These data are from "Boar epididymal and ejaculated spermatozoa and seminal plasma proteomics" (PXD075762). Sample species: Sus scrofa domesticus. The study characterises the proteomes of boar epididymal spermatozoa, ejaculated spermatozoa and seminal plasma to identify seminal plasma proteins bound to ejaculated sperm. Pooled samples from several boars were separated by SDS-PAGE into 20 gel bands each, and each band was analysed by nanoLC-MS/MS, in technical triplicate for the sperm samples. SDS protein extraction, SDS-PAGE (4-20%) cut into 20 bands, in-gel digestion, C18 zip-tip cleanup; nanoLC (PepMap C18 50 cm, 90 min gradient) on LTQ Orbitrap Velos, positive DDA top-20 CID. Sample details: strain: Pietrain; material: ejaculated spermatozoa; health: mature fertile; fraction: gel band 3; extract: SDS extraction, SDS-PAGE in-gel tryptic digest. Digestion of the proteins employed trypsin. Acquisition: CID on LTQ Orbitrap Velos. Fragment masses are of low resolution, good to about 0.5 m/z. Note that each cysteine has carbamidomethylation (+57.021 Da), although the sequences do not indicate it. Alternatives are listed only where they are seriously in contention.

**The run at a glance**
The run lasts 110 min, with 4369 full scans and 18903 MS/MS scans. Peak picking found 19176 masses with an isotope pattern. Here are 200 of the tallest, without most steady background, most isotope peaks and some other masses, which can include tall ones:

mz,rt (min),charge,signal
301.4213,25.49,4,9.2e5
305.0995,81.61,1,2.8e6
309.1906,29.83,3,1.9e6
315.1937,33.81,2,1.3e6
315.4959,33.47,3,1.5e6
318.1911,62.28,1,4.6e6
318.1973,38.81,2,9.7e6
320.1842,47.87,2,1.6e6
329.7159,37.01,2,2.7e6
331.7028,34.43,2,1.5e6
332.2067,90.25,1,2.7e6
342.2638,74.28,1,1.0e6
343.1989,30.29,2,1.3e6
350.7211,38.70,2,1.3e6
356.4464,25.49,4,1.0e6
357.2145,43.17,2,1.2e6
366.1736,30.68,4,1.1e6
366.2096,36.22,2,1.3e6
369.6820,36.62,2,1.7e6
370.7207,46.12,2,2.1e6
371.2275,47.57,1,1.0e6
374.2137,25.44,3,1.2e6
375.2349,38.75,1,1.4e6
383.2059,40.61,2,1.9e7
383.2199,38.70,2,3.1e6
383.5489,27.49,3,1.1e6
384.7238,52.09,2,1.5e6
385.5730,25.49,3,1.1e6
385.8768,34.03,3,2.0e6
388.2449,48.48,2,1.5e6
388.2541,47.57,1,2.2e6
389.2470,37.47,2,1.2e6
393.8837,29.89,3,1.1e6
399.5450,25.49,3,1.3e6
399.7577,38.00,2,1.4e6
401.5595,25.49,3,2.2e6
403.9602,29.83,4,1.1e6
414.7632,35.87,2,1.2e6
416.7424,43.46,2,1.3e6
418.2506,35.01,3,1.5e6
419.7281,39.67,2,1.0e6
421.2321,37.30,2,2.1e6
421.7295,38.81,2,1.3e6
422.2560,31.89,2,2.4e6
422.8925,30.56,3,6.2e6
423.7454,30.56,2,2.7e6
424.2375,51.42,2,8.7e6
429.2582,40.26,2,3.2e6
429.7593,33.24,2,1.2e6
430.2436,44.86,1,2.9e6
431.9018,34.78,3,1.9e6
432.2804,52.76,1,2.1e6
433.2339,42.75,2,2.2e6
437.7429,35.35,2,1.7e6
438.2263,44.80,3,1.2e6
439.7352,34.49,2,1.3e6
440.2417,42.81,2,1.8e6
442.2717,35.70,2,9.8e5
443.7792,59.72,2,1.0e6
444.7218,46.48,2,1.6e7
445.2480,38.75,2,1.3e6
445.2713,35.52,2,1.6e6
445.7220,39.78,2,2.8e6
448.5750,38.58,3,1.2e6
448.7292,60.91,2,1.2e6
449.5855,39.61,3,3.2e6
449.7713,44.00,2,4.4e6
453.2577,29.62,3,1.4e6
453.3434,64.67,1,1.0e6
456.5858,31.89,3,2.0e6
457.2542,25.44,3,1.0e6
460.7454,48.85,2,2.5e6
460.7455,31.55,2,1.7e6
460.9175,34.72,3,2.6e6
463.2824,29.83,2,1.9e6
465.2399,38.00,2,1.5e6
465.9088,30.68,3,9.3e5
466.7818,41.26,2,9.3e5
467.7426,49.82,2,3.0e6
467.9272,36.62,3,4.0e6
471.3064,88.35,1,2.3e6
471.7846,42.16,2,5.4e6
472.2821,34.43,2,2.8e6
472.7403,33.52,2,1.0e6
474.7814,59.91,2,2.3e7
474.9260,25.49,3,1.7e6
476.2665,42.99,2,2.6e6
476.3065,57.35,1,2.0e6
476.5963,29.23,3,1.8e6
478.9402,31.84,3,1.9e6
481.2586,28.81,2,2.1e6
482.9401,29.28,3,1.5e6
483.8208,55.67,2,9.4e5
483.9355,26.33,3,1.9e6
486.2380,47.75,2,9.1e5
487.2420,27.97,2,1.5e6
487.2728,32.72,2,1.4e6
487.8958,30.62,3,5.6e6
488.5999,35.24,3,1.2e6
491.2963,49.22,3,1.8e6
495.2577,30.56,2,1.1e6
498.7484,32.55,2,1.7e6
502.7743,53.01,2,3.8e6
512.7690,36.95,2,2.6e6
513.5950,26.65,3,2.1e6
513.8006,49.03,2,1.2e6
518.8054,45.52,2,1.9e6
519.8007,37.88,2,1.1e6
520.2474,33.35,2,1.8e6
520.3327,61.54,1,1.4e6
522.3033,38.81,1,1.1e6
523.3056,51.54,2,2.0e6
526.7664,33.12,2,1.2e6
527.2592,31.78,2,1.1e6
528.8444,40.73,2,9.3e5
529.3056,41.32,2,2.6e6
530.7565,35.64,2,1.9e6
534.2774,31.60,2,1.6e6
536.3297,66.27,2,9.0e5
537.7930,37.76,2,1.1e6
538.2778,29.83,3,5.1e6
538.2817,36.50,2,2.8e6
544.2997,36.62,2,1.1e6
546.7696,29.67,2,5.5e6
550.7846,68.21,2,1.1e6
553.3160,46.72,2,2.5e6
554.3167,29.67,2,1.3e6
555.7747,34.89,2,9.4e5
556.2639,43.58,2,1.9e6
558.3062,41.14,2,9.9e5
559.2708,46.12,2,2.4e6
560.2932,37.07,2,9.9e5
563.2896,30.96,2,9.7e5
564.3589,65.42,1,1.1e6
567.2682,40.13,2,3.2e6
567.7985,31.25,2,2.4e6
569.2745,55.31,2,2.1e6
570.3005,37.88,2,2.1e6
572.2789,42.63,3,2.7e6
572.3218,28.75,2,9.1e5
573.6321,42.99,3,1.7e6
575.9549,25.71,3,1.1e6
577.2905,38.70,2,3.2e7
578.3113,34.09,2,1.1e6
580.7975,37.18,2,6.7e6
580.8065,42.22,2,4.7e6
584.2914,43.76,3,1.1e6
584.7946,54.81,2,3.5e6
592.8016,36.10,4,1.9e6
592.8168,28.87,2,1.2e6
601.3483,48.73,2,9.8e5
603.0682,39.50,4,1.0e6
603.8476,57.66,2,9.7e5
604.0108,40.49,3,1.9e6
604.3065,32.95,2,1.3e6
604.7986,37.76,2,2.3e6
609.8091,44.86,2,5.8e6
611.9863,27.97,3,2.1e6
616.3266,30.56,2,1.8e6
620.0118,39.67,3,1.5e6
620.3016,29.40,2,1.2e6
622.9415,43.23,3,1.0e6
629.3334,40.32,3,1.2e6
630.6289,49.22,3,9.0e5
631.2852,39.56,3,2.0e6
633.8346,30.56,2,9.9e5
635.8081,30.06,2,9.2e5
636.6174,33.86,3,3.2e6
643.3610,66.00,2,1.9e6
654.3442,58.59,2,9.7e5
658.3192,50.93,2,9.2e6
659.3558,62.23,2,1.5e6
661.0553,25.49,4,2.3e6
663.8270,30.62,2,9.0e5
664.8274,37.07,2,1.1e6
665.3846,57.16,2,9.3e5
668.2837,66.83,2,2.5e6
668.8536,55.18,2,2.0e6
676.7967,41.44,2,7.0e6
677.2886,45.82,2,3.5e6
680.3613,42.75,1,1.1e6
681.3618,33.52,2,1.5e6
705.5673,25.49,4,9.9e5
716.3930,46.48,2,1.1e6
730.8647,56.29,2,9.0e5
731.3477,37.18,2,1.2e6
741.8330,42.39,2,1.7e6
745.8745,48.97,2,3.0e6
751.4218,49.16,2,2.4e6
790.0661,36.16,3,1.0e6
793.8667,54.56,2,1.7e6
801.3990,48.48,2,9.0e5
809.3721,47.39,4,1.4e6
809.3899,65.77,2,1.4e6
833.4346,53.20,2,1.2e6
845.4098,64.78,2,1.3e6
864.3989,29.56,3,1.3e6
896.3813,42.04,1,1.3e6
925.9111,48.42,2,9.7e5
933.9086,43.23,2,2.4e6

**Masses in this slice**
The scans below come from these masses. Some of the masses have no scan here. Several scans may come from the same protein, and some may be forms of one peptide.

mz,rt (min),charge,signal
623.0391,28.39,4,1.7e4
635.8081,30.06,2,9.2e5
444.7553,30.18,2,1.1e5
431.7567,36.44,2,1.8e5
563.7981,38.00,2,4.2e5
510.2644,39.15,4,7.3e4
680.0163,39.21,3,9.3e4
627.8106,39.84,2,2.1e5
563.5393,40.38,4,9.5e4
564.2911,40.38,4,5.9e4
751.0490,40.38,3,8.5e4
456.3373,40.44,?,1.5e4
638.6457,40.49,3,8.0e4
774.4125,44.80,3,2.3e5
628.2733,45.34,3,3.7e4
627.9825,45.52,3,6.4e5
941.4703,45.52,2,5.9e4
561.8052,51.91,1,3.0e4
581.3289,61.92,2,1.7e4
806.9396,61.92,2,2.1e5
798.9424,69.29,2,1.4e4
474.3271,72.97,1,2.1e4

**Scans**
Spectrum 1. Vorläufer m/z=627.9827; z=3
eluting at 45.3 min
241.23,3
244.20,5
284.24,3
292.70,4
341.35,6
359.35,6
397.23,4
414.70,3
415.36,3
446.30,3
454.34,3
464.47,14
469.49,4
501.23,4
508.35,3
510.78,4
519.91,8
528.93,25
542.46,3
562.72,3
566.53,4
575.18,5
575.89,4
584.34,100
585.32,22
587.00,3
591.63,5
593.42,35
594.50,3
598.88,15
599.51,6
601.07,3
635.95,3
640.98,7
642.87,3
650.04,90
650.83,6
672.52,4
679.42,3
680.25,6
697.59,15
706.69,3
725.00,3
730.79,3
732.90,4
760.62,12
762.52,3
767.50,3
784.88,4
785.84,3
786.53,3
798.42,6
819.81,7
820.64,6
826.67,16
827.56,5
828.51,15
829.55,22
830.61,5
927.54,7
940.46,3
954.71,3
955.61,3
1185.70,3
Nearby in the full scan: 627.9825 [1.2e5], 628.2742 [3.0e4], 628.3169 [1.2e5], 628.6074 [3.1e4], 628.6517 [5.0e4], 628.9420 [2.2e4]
Rank 1: TTRPWGEVEELPQDPK
Certainty: firm, 99%
Protein: Golgi associated RAB2 interactor family member 5B (A0A4X1UEF3)
Peak assignments:
464.47: b8++
528.93: b9++
584.34: y5+
585.32: y5+ iso1
593.42: b10++
650.04: b11++
697.59: y6+
826.67: y7+
827.56: y7+ iso1
828.51: b7+
927.54: b8+
955.61: y8+
1185.70: b10+

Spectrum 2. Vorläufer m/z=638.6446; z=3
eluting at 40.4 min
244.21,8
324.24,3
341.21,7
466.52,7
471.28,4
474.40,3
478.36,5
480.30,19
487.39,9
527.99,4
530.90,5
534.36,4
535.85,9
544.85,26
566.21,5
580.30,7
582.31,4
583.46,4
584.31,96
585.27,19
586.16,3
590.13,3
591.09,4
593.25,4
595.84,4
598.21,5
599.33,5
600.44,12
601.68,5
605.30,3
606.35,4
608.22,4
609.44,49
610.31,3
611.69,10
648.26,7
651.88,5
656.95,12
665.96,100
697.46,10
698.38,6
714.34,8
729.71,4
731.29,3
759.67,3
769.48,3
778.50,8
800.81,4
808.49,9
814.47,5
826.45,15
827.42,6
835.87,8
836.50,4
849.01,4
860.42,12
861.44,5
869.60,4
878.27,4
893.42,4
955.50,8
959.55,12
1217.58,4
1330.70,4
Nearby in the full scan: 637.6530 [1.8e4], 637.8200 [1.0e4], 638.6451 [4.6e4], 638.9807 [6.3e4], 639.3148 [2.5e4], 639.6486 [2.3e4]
Compared with scan 1, the neutral mass is about 31.99 Da heavier. The peaks in common include that scan's y5+, y6+, y7+ and y8+. Shifted by that mass, divided by the ion's charge: that scan's b7+ to 860.42, b8+ to 959.55, b8++ to 480.30, b9++ to 544.85, b10+ to 1217.58.
Rank 1: TTRPW(diox)GEVEELPQDPK
Certainty: good, 85%
Protein: Golgi associated RAB2 interactor family member 5B (A0A4X1UEF3)
Peak assignments:
244.21: y2+
478.36: y8++
480.30: b8++
487.39: y4+
527.99: y9++
535.85: b9-H2O++
544.85: b9++
584.31: y5+
585.27: y5+ iso1
600.44: b10-H2O++
609.44: b10++
656.95: b11-H2O++
665.96: b11++
697.46: y6+
698.38: y6+ iso1
714.34: b12++ or b6-NH3+
731.29: b6+
808.49: y7-H2O+
826.45: y7+
827.42: y7+ iso1
835.87: b14++
860.42: b7+
861.44: b7+ iso1
955.50: y8+
959.55: b8+
1217.58: b10+
1330.70: b11+

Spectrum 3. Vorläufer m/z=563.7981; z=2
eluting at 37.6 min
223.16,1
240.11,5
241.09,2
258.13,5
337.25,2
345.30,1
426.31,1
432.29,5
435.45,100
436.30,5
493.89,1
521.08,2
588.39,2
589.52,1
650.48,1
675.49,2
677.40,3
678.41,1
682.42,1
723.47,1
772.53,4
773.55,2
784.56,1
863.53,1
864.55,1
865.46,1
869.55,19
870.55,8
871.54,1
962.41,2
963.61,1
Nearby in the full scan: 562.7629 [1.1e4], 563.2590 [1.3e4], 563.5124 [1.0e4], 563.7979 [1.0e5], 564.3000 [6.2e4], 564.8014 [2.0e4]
Rank 1: EQPPSGVWVK
Certainty: firm, 99%
Protein: Golgi associated RAB2 interactor family member 5B (A0A4X1UEF3)
Peak assignments:
240.11: b2-H2O+
258.13: b2+
432.29: y3+
435.45: y8++
588.39: y5+
589.52: y5+ iso1
675.49: y6+
677.40: b7-H2O+
772.53: y7+
773.55: y7+ iso1
869.55: y8+
870.55: y8+ iso1

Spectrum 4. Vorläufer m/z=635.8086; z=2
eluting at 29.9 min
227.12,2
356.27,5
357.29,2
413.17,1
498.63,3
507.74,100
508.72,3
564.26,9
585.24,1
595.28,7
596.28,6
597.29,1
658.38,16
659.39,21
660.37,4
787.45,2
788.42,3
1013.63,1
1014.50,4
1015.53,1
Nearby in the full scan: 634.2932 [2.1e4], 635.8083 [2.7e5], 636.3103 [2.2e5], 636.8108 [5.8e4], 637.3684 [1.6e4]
Rank 1: GSLPEEPPAM(ox)AR
Certainty: good, 90%
Protein: Golgi associated RAB2 interactor family member 5B (A0A4X1UEF3)
Peak assignments:
564.26: y10++
595.28: b6-H2O+
658.38: y6+

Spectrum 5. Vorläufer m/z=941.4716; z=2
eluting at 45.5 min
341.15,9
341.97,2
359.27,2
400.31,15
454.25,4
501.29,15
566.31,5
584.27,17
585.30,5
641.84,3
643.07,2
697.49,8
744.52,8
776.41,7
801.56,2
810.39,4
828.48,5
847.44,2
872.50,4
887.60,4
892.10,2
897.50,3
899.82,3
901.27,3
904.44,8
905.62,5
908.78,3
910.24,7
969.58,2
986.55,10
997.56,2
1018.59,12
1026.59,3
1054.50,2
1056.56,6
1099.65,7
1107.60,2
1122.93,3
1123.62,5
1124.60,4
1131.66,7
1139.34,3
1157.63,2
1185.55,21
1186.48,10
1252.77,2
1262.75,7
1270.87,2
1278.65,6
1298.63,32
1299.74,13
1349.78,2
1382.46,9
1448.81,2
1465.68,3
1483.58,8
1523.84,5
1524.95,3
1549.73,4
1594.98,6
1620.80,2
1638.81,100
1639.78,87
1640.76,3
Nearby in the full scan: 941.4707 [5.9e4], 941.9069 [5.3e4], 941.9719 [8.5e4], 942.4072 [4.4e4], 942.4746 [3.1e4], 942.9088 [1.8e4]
The same neutral mass as scan 1, at another charge and at about the same time. Shared peaks include scan 1's b7+, b10+, y5+ and y6+.
Rank 1: TTRPWGEVEELPQDPK
Certainty: firm, 99%
Protein: Golgi associated RAB2 interactor family member 5B (A0A4X1UEF3)
Peak assignments:
341.15: y3-H2O+ or b3-H2O+
566.31: y5-H2O+
584.27: y5+
585.30: y5+ iso1
697.49: y6+
810.39: b7-H2O+
828.48: b7+
1054.50: y9+
1056.56: b9+
1157.63: a10+
1185.55: b10+
1186.48: b10+ iso1
1298.63: b11+
1299.74: b11+ iso1
1620.80: b14-H2O+
1638.81: b14+
1639.78: b14+ iso1

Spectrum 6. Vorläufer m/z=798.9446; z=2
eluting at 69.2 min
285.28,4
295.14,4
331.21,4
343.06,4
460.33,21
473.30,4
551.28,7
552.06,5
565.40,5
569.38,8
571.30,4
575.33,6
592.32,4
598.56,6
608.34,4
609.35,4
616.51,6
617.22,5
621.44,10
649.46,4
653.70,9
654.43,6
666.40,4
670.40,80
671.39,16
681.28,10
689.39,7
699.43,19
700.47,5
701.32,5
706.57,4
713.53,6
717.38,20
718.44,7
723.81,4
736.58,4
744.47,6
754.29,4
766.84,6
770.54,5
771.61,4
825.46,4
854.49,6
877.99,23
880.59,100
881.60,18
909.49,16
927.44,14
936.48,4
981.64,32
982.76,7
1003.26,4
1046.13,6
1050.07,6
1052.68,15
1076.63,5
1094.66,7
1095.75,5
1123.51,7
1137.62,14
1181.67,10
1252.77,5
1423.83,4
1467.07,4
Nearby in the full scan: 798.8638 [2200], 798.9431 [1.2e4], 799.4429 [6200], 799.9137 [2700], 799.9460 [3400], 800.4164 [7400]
Rank 1: MNVASLTPIPLPSTR
Certainty: firm, 99%
Protein: Golgi associated RAB2 interactor family member 5B (A0A4X1UEF3)
Peak assignments:
460.33: y4+
670.40: y6+
671.39: y6+ iso1
689.39: a7+
699.43: b7-H2O+
717.38: b7+
718.44: b7+ iso1
880.59: y8+
881.60: y8+ iso1
909.49: b9-H2O+
927.44: b9+
981.64: y9+
982.76: y9+ iso1
1076.63: y10-H2O+
1094.66: y10+
1095.75: y10+ iso1
1137.62: b11+
1181.67: y11+
1252.77: y12+

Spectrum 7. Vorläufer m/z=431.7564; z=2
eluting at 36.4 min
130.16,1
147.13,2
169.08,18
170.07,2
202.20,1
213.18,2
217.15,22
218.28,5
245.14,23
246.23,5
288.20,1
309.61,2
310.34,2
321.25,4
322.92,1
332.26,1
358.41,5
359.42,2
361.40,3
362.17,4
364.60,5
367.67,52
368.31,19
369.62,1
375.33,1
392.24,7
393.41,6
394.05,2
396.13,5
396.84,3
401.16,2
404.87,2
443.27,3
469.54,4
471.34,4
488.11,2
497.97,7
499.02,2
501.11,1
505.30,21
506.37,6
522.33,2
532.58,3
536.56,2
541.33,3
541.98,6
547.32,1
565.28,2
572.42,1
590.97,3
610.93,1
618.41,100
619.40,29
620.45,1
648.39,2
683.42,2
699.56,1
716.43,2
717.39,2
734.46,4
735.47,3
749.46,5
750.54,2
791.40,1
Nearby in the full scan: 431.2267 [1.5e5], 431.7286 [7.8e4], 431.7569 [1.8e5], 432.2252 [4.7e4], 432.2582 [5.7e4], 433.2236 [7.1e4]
Rank 1: LMIIASSK
Certainty: firm, 99%
Protein: Golgi associated RAB2 interactor family member 5B (A0A4X1UEF3)
Peak assignments:
217.15: a2+ or y2-NH3+
245.14: b2+
321.25: y3+
392.24: y4+
471.34: b4+
505.30: y5+
506.37: y5+ iso1
618.41: y6+
619.40: y6+ iso1
749.46: y7+
750.54: y7+ iso1

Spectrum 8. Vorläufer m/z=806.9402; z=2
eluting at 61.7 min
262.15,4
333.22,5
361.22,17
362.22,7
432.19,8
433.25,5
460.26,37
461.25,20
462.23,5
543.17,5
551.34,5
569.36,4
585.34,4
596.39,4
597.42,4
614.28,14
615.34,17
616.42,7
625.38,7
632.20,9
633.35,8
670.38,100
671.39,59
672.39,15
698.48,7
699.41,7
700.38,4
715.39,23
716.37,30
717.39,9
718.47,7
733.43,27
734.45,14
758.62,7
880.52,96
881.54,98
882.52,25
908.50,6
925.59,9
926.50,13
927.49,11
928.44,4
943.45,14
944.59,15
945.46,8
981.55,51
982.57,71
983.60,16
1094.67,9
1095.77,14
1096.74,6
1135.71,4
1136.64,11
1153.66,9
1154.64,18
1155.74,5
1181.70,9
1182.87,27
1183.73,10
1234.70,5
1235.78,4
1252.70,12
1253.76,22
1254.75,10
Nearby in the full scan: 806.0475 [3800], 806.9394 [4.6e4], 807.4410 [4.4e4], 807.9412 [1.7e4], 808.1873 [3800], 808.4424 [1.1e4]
Compared with scan 6, the neutral mass is about 15.99 Da heavier. Recurring here: scan 6's y4+, y6+, y8+, y9+, y10+, y11+ and y12+. Moved by the same mass: that scan's b9+ to 943.45, b11+ to 1153.66.
Rank 1: M(ox)NVASLTPIPLPSTR
Certainty: firm, 99%
Protein: Golgi associated RAB2 interactor family member 5B (A0A4X1UEF3)
Peak assignments:
262.15: b2+
333.22: a3+
361.22: b3+
432.19: b4+
460.26: y4+
614.28: b6-H2O+
615.34: b6-NH3+
616.42: b6-NH3+ iso1
632.20: b6+
670.38: y6+
715.39: b7-H2O+
716.37: b7-NH3+
717.39: b7-NH3+ iso1
733.43: b7+ or y14++
880.52: y8+
926.50: b9-NH3+
943.45: b9+
981.55: y9+
1094.67: y10+
1135.71: b11-H2O+
1136.64: b11-NH3+
1153.66: b11+
1181.70: y11+
1234.70: y12-H2O+
1252.70: y12+

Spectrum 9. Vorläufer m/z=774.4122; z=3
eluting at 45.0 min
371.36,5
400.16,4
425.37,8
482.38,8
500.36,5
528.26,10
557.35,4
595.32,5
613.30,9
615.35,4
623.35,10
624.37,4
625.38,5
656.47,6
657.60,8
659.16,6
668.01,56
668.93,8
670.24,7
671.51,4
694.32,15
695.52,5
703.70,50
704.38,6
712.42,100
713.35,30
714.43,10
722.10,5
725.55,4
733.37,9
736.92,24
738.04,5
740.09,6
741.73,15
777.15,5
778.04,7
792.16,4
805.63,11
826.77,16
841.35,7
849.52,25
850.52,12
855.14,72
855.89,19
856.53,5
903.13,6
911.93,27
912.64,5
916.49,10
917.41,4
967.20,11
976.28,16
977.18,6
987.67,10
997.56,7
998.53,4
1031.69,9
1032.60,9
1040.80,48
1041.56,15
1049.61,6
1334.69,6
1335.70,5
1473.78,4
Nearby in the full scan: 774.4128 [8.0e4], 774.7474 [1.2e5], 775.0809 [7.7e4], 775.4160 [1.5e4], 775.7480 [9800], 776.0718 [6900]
Rank 1: IKEELGVFAPSTSLHPSQRPQ
Certainty: firm, 99%
Protein: Golgi associated RAB2 interactor family member 5B (A0A4X1UEF3)
Peak assignments:
371.36: b3+
400.16: y3+
425.37: y7++
500.36: b4+
528.26: y4+
595.32: b5-H2O+
613.30: b5+
615.35: y5+
668.01: y12++
670.24: b6+
671.51: b13-H2O++
703.70: y13++
712.42: y6+
713.35: y6+ iso1
736.92: b14++ or y20+++
777.15: y14++
805.63: b15++
826.77: y15++
849.52: y7+
850.52: y7+ iso1
855.14: y16++
911.93: y17++
916.49: b8+
917.41: b8+ iso1
967.20: y18-H2O++
976.28: y18++
987.67: b9+
1031.69: y19-H2O++ or y9-H2O+
1040.80: y19++
1049.61: y9+
1334.69: y12+
1335.70: y12+ iso1

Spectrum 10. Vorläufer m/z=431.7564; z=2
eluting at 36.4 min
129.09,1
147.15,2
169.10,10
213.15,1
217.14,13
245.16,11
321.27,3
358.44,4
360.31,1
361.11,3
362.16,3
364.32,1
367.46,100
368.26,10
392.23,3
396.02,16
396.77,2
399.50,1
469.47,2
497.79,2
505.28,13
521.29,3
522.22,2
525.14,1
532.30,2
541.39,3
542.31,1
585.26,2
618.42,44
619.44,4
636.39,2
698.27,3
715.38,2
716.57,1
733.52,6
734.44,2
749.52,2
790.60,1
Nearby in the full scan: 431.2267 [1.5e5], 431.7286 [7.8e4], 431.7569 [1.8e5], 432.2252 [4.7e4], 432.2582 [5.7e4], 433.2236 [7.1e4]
The same precursor as scan 7 and at about the same time. Shared peaks include that scan's b2+, y3+, y4+, y5+, y6+ and y7+.
Rank 1: LMIIASSK
Certainty: firm, 99%
Protein: Golgi associated RAB2 interactor family member 5B (A0A4X1UEF3)
Peak assignments:
147.15: y1+
217.14: a2+ or y2-NH3+
245.16: b2+
321.27: y3+
358.44: b3+
392.23: y4+
505.28: y5+
618.42: y6+
619.44: y6+ iso1
749.52: y7+

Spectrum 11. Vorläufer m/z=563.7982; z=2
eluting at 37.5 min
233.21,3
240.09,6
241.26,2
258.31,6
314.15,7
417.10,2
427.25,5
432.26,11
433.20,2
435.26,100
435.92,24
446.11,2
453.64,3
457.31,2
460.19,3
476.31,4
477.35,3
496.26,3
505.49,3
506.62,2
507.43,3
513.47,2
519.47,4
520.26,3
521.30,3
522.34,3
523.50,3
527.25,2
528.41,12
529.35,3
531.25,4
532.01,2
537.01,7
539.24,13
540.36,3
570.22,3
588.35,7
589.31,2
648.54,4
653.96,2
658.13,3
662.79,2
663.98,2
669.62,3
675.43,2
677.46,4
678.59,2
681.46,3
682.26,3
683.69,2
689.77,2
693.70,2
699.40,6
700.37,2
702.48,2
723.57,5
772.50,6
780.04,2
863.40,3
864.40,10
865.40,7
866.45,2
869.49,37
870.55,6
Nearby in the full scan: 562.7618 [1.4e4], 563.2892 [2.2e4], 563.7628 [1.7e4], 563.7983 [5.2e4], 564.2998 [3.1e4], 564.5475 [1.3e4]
Same precursor as scan 3 and at about the same time. Recurring here: scan 3's y3+, y5+, y6+, y7+ and y8+.
Rank 1: EQPPSGVWVK
Certainty: firm, 99%
Protein: Golgi associated RAB2 interactor family member 5B (A0A4X1UEF3)
Peak assignments:
240.09: b2-H2O+
432.26: y3+
433.20: y3+ iso1
435.26: y8++ or b4-NH3+
521.30: b5-H2O+
531.25: y4+
539.24: b5+
540.36: b5+ iso1
588.35: y5+
589.31: y5+ iso1
675.43: y6+
772.50: y7+
863.40: b8-H2O+
864.40: b8-NH3+
869.49: y8+
870.55: y8+ iso1

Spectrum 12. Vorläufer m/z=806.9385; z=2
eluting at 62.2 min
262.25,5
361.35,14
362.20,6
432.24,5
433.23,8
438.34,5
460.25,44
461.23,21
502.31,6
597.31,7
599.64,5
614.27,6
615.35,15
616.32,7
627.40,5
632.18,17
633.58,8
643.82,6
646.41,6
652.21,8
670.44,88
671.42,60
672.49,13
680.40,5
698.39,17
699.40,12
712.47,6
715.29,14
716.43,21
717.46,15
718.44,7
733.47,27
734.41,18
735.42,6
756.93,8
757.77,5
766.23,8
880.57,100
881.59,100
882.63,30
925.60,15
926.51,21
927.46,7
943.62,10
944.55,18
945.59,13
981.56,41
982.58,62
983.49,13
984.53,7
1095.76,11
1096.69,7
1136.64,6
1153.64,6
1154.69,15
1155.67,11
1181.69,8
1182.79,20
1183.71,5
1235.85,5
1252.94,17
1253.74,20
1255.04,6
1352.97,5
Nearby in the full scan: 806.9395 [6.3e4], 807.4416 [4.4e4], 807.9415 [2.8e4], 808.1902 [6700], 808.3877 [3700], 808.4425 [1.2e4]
Same precursor as scan 8. Recurring here: that scan's b9+, b11+, y4+, y6+, y8+, y9+, y11+ and y12+.
Rank 1: M(ox)NVASLTPIPLPSTR
Certainty: firm, 99%
Protein: Golgi associated RAB2 interactor family member 5B (A0A4X1UEF3)
Peak assignments:
262.25: b2+
361.35: b3+
432.24: b4+
460.25: y4+
502.31: b5-NH3+
614.27: b6-H2O+
615.35: b6-NH3+
616.32: b6-NH3+ iso1
632.18: b6+
670.44: y6+
715.29: b7-H2O+
716.43: b7-NH3+
733.47: b7+
880.57: y8+
925.60: b9-H2O+
926.51: b9-NH3+
927.46: b9-NH3+ iso1
943.62: b9+
981.56: y9+
1136.64: b11-NH3+
1153.64: b11+
1181.69: y11+
1235.85: y12-NH3+
1252.94: y12+

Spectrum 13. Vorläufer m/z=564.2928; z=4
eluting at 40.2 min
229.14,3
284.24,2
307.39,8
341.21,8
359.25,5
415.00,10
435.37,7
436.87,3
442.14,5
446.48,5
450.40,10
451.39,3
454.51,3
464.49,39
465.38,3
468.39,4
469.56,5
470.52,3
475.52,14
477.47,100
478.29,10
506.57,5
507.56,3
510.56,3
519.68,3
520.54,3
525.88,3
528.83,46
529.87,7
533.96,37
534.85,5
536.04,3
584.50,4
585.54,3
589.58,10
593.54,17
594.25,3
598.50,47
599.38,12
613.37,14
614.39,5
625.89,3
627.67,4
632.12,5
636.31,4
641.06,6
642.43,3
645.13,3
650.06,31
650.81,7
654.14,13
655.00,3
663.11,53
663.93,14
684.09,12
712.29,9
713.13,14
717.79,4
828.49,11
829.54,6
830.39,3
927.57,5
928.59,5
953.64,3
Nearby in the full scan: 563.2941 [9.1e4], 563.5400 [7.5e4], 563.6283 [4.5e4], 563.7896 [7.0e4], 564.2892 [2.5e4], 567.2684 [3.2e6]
Rank 1: TTRPWGEVEELPQDPKGPSK at M+3
Certainty: firm, 99%
Protein: Golgi associated RAB2 interactor family member 5B (A0A4X1UEF3)
Peak assignments:
307.39: y6++
359.25: b3+
415.00: b7++
464.49: b8++
475.52: y13+++
477.47: y9++
528.83: b9++
533.96: y10++
589.58: y11-H2O++
593.54: b10++
598.50: y11++
613.37: y6+
614.39: y6+ iso1
642.43: b5+
650.06: b11++
663.11: y12++
684.09: y18+++
712.29: y13++
828.49: b7+
829.54: b7+ iso1
927.57: b8+
953.64: y9+

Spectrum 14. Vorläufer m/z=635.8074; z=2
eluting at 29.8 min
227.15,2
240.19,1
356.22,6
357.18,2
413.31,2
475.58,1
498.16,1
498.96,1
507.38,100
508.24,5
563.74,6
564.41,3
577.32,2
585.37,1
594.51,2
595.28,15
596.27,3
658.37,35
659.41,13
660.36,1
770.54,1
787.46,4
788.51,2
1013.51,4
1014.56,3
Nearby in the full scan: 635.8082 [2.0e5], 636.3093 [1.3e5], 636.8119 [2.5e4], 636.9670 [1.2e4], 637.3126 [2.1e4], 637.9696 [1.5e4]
Rank 1: GSLPEEPPAM(ox)AR
Certainty: good, 90%
Protein: Golgi associated RAB2 interactor family member 5B (A0A4X1UEF3)
Peak assignments:
507.38: y9++
563.74: y10++
595.28: b6-H2O+
596.27: b6-H2O+ iso1
658.37: y6+
659.41: y6+ iso1
787.46: y7+
788.51: y7+ iso1
1013.51: y9+
1014.56: y9+ iso1

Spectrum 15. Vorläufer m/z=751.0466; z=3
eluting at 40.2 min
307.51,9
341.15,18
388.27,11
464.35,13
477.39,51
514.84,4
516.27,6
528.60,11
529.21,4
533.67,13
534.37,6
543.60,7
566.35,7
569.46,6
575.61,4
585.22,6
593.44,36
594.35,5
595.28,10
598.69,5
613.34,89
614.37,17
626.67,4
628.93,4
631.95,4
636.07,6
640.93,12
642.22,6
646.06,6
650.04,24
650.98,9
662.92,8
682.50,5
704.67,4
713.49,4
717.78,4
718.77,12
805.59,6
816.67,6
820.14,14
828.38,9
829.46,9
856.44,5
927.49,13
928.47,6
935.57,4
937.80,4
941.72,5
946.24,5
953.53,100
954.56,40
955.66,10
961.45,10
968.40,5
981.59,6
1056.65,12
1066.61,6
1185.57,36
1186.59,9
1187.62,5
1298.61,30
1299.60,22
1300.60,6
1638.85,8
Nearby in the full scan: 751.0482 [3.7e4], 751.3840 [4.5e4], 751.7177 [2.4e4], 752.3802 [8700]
Compared with scan 5, the neutral mass is about 369.19 Da heavier. Recurring here: scan 5's b7+, b9+, b10+, b11+ and b14+. Moved by the same mass: scan 5's y5+ to 953.53 (y9+ here), y6+ to 1066.61 (y10+ here).
Rank 1: TTRPWGEVEELPQDPKGPSK
Certainty: firm, 99%
Protein: Golgi associated RAB2 interactor family member 5B (A0A4X1UEF3)
Peak assignments:
307.51: y6++
341.15: b3-H2O+ or b6-H2O++
388.27: y4+
464.35: b8++
477.39: y9++
516.27: y5+
528.60: b9++
533.67: y10++
593.44: b10++
613.34: y6+
640.93: b11-H2O++ or b17+++
642.22: b5+
650.04: b11++
662.92: y12++
805.59: y15++
820.14: b14++
828.38: b7+
856.44: y8+
927.49: b8+
928.47: b8+ iso1
935.57: y9-H2O+
953.53: y9+
954.56: y9+ iso1
961.45: b17++
1056.65: b9+
1066.61: y10+
1185.57: b10+
1186.59: b10+ iso1
1298.61: b11+
1299.60: b11+ iso1
1638.85: b14+

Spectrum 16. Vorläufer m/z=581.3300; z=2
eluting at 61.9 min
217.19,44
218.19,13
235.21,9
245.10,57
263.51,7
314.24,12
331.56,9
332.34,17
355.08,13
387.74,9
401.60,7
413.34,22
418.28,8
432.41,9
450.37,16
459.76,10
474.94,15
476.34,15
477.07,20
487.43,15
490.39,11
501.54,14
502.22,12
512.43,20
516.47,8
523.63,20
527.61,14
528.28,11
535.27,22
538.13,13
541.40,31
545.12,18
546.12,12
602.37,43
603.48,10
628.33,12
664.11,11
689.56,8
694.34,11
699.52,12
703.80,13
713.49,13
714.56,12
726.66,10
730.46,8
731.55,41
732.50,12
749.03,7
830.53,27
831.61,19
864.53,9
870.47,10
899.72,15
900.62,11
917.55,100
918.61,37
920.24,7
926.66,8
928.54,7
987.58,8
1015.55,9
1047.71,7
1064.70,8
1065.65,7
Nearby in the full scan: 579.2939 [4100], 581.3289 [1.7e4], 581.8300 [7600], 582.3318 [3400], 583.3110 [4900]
Rank 1: PFSVEGLTLAK
Certainty: firm, 99%
Protein: Golgi associated RAB2 interactor family member 5B (A0A4X1UEF3)
Peak assignments:
217.19: a2+
245.10: b2+
314.24: b3-H2O+ or y3-NH3+
332.34: b3+
413.34: b4-H2O+
432.41: y4+
602.37: y6+
603.48: y6+ iso1
730.46: b7+
731.55: y7+
732.50: y7+ iso1
830.53: y8+
917.55: y9+
918.61: y9+ iso1
926.66: b9-H2O+
1015.55: b10+
1047.71: y10-NH3+
1064.70: y10+
1065.65: y10+ iso1

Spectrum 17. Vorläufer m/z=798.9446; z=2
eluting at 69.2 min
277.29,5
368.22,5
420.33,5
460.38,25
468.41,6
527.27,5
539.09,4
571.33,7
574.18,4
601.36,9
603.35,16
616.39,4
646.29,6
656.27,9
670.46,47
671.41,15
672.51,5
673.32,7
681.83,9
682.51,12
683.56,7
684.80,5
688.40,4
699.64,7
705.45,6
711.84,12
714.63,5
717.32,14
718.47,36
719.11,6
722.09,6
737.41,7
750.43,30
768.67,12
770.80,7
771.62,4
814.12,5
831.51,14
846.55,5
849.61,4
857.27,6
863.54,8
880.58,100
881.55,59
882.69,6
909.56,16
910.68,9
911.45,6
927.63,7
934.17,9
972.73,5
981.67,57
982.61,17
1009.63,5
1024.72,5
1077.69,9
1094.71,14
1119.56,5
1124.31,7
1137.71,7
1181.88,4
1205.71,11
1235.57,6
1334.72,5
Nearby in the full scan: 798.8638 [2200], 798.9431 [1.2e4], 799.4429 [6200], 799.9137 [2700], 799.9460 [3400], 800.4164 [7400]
Same precursor as scan 6 and at about the same time. Recurring here: scan 6's b9+, b11+, y4+, y6+, y8+, y9+, y10+ and y11+.
Rank 1: MNVASLTPIPLPSTR
Certainty: firm, 99%
Protein: Golgi associated RAB2 interactor family member 5B (A0A4X1UEF3)
Peak assignments:
460.38: y4+
616.39: b6+
670.46: y6+
671.41: y6+ iso1
717.32: b7+
863.54: y8-NH3+
880.58: y8+
881.55: y8+ iso1
909.56: b9-H2O+
910.68: b9-H2O+ iso1
927.63: b9+
981.67: y9+
982.61: y9+ iso1
1024.72: b10+
1077.69: y10-NH3+
1094.71: y10+
1137.71: b11+
1181.88: y11+
1334.72: y13-NH3+

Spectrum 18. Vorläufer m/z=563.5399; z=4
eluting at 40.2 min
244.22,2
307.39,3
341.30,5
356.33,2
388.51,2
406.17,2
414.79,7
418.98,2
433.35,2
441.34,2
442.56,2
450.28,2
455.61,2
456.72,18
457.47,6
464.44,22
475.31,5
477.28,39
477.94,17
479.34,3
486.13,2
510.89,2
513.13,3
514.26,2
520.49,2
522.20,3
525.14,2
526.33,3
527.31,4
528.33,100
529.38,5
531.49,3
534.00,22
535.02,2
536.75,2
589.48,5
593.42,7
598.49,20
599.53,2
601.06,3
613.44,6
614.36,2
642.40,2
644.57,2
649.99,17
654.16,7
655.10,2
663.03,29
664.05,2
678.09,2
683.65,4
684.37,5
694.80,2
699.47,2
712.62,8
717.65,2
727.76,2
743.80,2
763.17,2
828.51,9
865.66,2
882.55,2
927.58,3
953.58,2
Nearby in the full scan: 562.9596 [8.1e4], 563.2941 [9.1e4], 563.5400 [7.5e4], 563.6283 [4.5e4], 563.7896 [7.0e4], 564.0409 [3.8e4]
Same neutral mass as scan 15, at another charge and at about the same time. Recurring here: that scan's b7+, b8+, b8++, b11++, y6+, y9++, y10++ and y12++.
Rank 1: TTRPWGEVEELPQDPKGPSK
Certainty: firm, 99%
Protein: Golgi associated RAB2 interactor family member 5B (A0A4X1UEF3)
Peak assignments:
464.44: b8++
477.28: y9++
534.00: y10++
598.49: y11++
613.44: y6+
614.36: y6+ iso1
642.40: b5+
649.99: b11++
663.03: y12++
712.62: y13++
828.51: b7+
927.58: b8+

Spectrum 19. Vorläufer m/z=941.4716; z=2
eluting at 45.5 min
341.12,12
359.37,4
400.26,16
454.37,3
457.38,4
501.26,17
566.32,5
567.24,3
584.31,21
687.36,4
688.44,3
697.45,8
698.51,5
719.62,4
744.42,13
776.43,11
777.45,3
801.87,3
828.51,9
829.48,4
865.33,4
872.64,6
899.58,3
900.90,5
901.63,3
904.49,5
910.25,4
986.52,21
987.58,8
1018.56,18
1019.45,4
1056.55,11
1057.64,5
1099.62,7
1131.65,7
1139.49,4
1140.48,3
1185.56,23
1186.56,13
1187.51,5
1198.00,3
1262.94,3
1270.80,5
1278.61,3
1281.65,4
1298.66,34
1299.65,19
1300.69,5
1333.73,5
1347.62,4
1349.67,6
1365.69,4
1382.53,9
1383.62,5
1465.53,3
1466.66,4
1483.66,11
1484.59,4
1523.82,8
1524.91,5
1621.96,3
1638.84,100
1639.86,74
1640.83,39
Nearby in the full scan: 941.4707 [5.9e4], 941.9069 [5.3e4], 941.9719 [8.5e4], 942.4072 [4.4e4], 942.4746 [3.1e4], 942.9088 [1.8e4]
Same precursor as scan 5 and at about the same time. Shared peaks include that scan's b7+, b9+, b10+, b11+, b14+, y5+ and y6+.
Rank 1: TTRPWGEVEELPQDPK
Certainty: firm, 99%
Protein: Golgi associated RAB2 interactor family member 5B (A0A4X1UEF3)
Peak assignments:
341.12: b3-H2O+ or y3-H2O+
566.32: y5-H2O+
584.31: y5+
697.45: y6+
828.51: b7+
829.48: b7+ iso1
899.58: a8+
1056.55: b9+
1057.64: b9+ iso1
1185.56: b10+
1186.56: b10+ iso1
1270.80: a11+
1281.65: b11-NH3+
1298.66: b11+
1299.65: b11+ iso1
1523.82: y13+ or b13+
1621.96: b14-NH3+
1638.84: b14+
1639.86: b14+ iso1

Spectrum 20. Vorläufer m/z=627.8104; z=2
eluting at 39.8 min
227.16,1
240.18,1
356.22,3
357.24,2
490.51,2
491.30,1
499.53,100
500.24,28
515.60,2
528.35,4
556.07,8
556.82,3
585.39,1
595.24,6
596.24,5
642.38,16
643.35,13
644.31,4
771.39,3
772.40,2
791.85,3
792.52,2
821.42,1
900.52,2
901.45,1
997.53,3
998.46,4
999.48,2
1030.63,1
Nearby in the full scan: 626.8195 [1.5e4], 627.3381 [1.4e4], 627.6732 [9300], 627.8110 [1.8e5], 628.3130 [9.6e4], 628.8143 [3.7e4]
Compared with scan 14, the neutral mass is about 15.99 Da lighter. Moved by the same mass, divided by the ion's charge: that scan's y6+ to 642.38, y7+ to 771.39, y9+ to 997.53, y9++ to 499.53, y10++ to 556.07.
Rank 1: GSLPEEPPAMAR
Certainty: good, 90%
Protein: Golgi associated RAB2 interactor family member 5B (A0A4X1UEF3)
Peak assignments:
240.18: b3-H2O+
499.53: y9++
528.35: y5-NH3+
556.07: y10++
595.24: b6-H2O+
642.38: y6+
771.39: y7+
997.53: y9+

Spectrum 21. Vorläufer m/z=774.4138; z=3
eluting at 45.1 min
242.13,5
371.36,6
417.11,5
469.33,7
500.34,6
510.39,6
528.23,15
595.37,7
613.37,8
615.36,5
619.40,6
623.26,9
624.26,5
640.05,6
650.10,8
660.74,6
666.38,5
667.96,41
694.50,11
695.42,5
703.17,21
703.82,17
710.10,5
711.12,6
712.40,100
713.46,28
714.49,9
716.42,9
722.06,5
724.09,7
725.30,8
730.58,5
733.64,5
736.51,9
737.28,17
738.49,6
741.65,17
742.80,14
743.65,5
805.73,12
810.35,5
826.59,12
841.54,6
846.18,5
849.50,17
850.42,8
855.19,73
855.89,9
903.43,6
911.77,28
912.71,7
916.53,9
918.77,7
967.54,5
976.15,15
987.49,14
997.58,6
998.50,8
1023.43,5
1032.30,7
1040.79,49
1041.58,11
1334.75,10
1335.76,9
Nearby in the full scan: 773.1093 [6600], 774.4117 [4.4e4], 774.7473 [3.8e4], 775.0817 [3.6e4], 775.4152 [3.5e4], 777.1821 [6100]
The same precursor as scan 9 and at about the same time. The peaks in common include scan 9's y7+, y12+, y12++, y15++, y16++, y17++, y18++ and y19++.
Rank 1: IKEELGVFAPSTSLHPSQRPQ
Certainty: firm, 99%
Protein: Golgi associated RAB2 interactor family member 5B (A0A4X1UEF3)
Peak assignments:
242.13: b2+
371.36: b3+
500.34: b4+
510.39: y4-H2O+
528.23: y4+
595.37: b5-H2O+
613.37: b5+
615.36: y5+
619.40: y11++
667.96: y12++
703.17: y13++
712.40: y6+
713.46: y6+ iso1
737.28: b14++
805.73: b15++
826.59: y15++
849.50: y7+
850.42: y7+ iso1
855.19: y16++
911.77: y17++
916.53: b8+
976.15: y18++
987.49: b9+
1040.79: y19++
1334.75: y12+
1335.76: y12+ iso1

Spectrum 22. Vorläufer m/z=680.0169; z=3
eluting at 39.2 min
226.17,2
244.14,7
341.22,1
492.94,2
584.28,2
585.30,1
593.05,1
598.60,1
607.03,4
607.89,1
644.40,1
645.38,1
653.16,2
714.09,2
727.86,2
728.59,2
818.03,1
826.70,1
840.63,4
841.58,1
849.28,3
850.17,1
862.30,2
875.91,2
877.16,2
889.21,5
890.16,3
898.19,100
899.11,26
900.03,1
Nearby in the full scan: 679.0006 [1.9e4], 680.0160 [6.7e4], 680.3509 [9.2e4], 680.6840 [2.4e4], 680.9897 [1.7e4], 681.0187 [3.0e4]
Compared with scan 1, the neutral mass is about 156.10 Da heavier. Recurring here: scan 1's y5+. Moved by the same mass, divided by the ion's charge: that scan's b9++ to 607.03 (b10++ here), b11++ to 727.86 (b12++ here).
Rank 1: RTTRPWGEVEELPQDPK
Certainty: good, 90%
Protein: Golgi associated RAB2 interactor family member 5B (A0A4X1UEF3)
Peak assignments:
244.14: y2+
492.94: b8++
584.28: y5+
585.30: y5+ iso1
607.03: b10++
727.86: b12++
898.19: b15++

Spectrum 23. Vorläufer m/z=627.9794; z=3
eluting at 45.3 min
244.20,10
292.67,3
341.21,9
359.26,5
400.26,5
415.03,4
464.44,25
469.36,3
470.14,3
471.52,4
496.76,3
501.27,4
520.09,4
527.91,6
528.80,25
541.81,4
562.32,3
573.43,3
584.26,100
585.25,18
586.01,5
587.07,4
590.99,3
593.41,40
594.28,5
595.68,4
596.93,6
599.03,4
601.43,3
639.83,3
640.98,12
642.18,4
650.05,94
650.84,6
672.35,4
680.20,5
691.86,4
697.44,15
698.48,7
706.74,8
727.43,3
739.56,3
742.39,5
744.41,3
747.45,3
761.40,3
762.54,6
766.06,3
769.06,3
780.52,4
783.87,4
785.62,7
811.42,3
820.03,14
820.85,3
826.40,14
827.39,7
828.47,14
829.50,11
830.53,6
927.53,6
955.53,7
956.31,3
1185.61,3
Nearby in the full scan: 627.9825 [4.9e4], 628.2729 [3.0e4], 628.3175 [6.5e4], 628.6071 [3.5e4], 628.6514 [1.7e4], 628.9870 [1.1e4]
Same precursor as scan 1 and at about the same time. The peaks in common include that scan's b9++, b10+, b10++, b11++, y5+, y6+, y7+ and y8+.
Rank 1: TTRPWGEVEELPQDPK
Certainty: good, 90%
Protein: Golgi associated RAB2 interactor family member 5B (A0A4X1UEF3)
Peak assignments:
244.20: y2+
292.67: y5++
341.21: b3-H2O+ or y3-H2O+
464.44: b8++
527.91: y9++
528.80: b9++
584.26: y5+
585.25: y5+ iso1
593.41: b10++
640.98: b11-H2O++
650.05: b11++
697.44: y6+
820.03: b14++
826.40: y7+
827.39: y7+ iso1
828.47: b7+
927.53: b8+
955.53: y8+
1185.61: b10+

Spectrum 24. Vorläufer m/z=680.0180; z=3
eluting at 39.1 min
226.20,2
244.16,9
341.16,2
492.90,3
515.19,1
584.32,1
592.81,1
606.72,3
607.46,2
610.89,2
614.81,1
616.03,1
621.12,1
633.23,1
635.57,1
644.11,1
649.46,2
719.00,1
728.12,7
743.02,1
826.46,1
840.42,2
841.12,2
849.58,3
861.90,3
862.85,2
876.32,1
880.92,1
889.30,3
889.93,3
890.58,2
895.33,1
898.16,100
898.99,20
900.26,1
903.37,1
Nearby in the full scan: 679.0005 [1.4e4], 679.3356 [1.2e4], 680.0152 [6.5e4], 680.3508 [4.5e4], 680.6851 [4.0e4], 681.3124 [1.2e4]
The same precursor as scan 22 and at about the same time. Shared peaks include that scan's b8++, b10++, b12++, b15++ and y2+.
Rank 1: RTTRPWGEVEELPQDPK
Certainty: firm, 99%
Protein: Golgi associated RAB2 interactor family member 5B (A0A4X1UEF3)
Peak assignments:
244.16: y2+
492.90: b8++
606.72: b10++
728.12: b12++
898.16: b15++

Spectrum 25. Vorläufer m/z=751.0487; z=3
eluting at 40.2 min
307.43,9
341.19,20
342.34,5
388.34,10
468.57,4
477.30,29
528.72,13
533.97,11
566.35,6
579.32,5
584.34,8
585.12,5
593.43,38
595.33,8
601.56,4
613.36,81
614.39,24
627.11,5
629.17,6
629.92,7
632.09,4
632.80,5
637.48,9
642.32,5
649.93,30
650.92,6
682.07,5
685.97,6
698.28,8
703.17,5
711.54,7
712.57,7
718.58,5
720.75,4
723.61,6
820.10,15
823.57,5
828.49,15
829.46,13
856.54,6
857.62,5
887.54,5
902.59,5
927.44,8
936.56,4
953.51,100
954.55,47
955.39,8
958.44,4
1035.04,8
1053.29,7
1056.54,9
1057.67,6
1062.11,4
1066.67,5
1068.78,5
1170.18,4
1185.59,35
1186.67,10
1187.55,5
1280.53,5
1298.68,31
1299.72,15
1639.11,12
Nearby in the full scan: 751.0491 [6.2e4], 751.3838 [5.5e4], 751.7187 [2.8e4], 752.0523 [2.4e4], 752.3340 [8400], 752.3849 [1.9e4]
The same neutral mass as scan 18, in a different charge state and at about the same time. Shared peaks include that scan's b5+, b7+, b8+, b11++, y6+, y9++, y10++ and y13++.
Rank 1: TTRPWGEVEELPQDPKGPSK
Certainty: firm, 99%
Protein: Golgi associated RAB2 interactor family member 5B (A0A4X1UEF3)
Peak assignments:
307.43: y6++
341.19: b3-H2O+
388.34: y4+
477.30: y9++
528.72: b9++
533.97: y10++
584.34: b10-H2O++
593.43: b10++
595.33: y6-H2O+
613.36: y6+
642.32: b5+
649.93: b11++
698.28: b12++
712.57: y13++
820.10: b14++
828.49: b7+
856.54: y8+
927.44: b8+
936.56: y9-NH3+
953.51: y9+
954.55: y9+ iso1
1053.29: b19++
1056.54: b9+
1057.67: b9+ iso1
1066.67: y10+
1185.59: b10+
1186.67: b10+ iso1
1298.68: b11+
1299.72: b11+ iso1

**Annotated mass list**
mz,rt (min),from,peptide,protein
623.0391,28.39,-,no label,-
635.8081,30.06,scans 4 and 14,GSLPEEPPAM(ox)AR,Golgi associated RAB2 interactor family member 5B (A0A4X1UEF3)
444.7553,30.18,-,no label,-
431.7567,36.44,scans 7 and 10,LMIIASSK,Golgi associated RAB2 interactor family member 5B (A0A4X1UEF3)
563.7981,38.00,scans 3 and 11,EQPPSGVWVK,Golgi associated RAB2 interactor family member 5B (A0A4X1UEF3)
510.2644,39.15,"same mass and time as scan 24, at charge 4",RTTRPWGEVEELPQDPK,Golgi associated RAB2 interactor family member 5B (A0A4X1UEF3)
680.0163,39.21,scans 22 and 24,RTTRPWGEVEELPQDPK,Golgi associated RAB2 interactor family member 5B (A0A4X1UEF3)
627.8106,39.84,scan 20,GSLPEEPPAMAR,Golgi associated RAB2 interactor family member 5B (A0A4X1UEF3)
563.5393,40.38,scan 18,TTRPWGEVEELPQDPKGPSK,Golgi associated RAB2 interactor family member 5B (A0A4X1UEF3)
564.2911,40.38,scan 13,TTRPWGEVEELPQDPKGPSK at M+3,Golgi associated RAB2 interactor family member 5B (A0A4X1UEF3)
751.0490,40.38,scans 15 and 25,TTRPWGEVEELPQDPKGPSK,Golgi associated RAB2 interactor family member 5B (A0A4X1UEF3)
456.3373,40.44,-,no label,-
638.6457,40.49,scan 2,TTRPW(diox)GEVEELPQDPK,Golgi associated RAB2 interactor family member 5B (A0A4X1UEF3)
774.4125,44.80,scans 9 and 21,IKEELGVFAPSTSLHPSQRPQ,Golgi associated RAB2 interactor family member 5B (A0A4X1UEF3)
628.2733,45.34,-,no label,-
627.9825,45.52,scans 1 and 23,TTRPWGEVEELPQDPK,Golgi associated RAB2 interactor family member 5B (A0A4X1UEF3)
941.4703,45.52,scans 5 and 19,TTRPWGEVEELPQDPK,Golgi associated RAB2 interactor family member 5B (A0A4X1UEF3)
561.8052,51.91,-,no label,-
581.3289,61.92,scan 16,PFSVEGLTLAK,Golgi associated RAB2 interactor family member 5B (A0A4X1UEF3)
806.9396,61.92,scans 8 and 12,M(ox)NVASLTPIPLPSTR,Golgi associated RAB2 interactor family member 5B (A0A4X1UEF3)
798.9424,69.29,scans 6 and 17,MNVASLTPIPLPSTR,Golgi associated RAB2 interactor family member 5B (A0A4X1UEF3)
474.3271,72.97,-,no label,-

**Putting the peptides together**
- Scans 1, 2, 3, 4, 5, 6, 7, 8, 9, 10, 11, 12, 13, 14, 15, 16, 17, 18, 19, 20, 21, 22, 23, 24 and 25: 9 peptides of Golgi associated RAB2 interactor family member 5B (A0A4X1UEF3). These scans cover residues 671-689, 725-767, 781-795 and 866-886 of its 892 residues.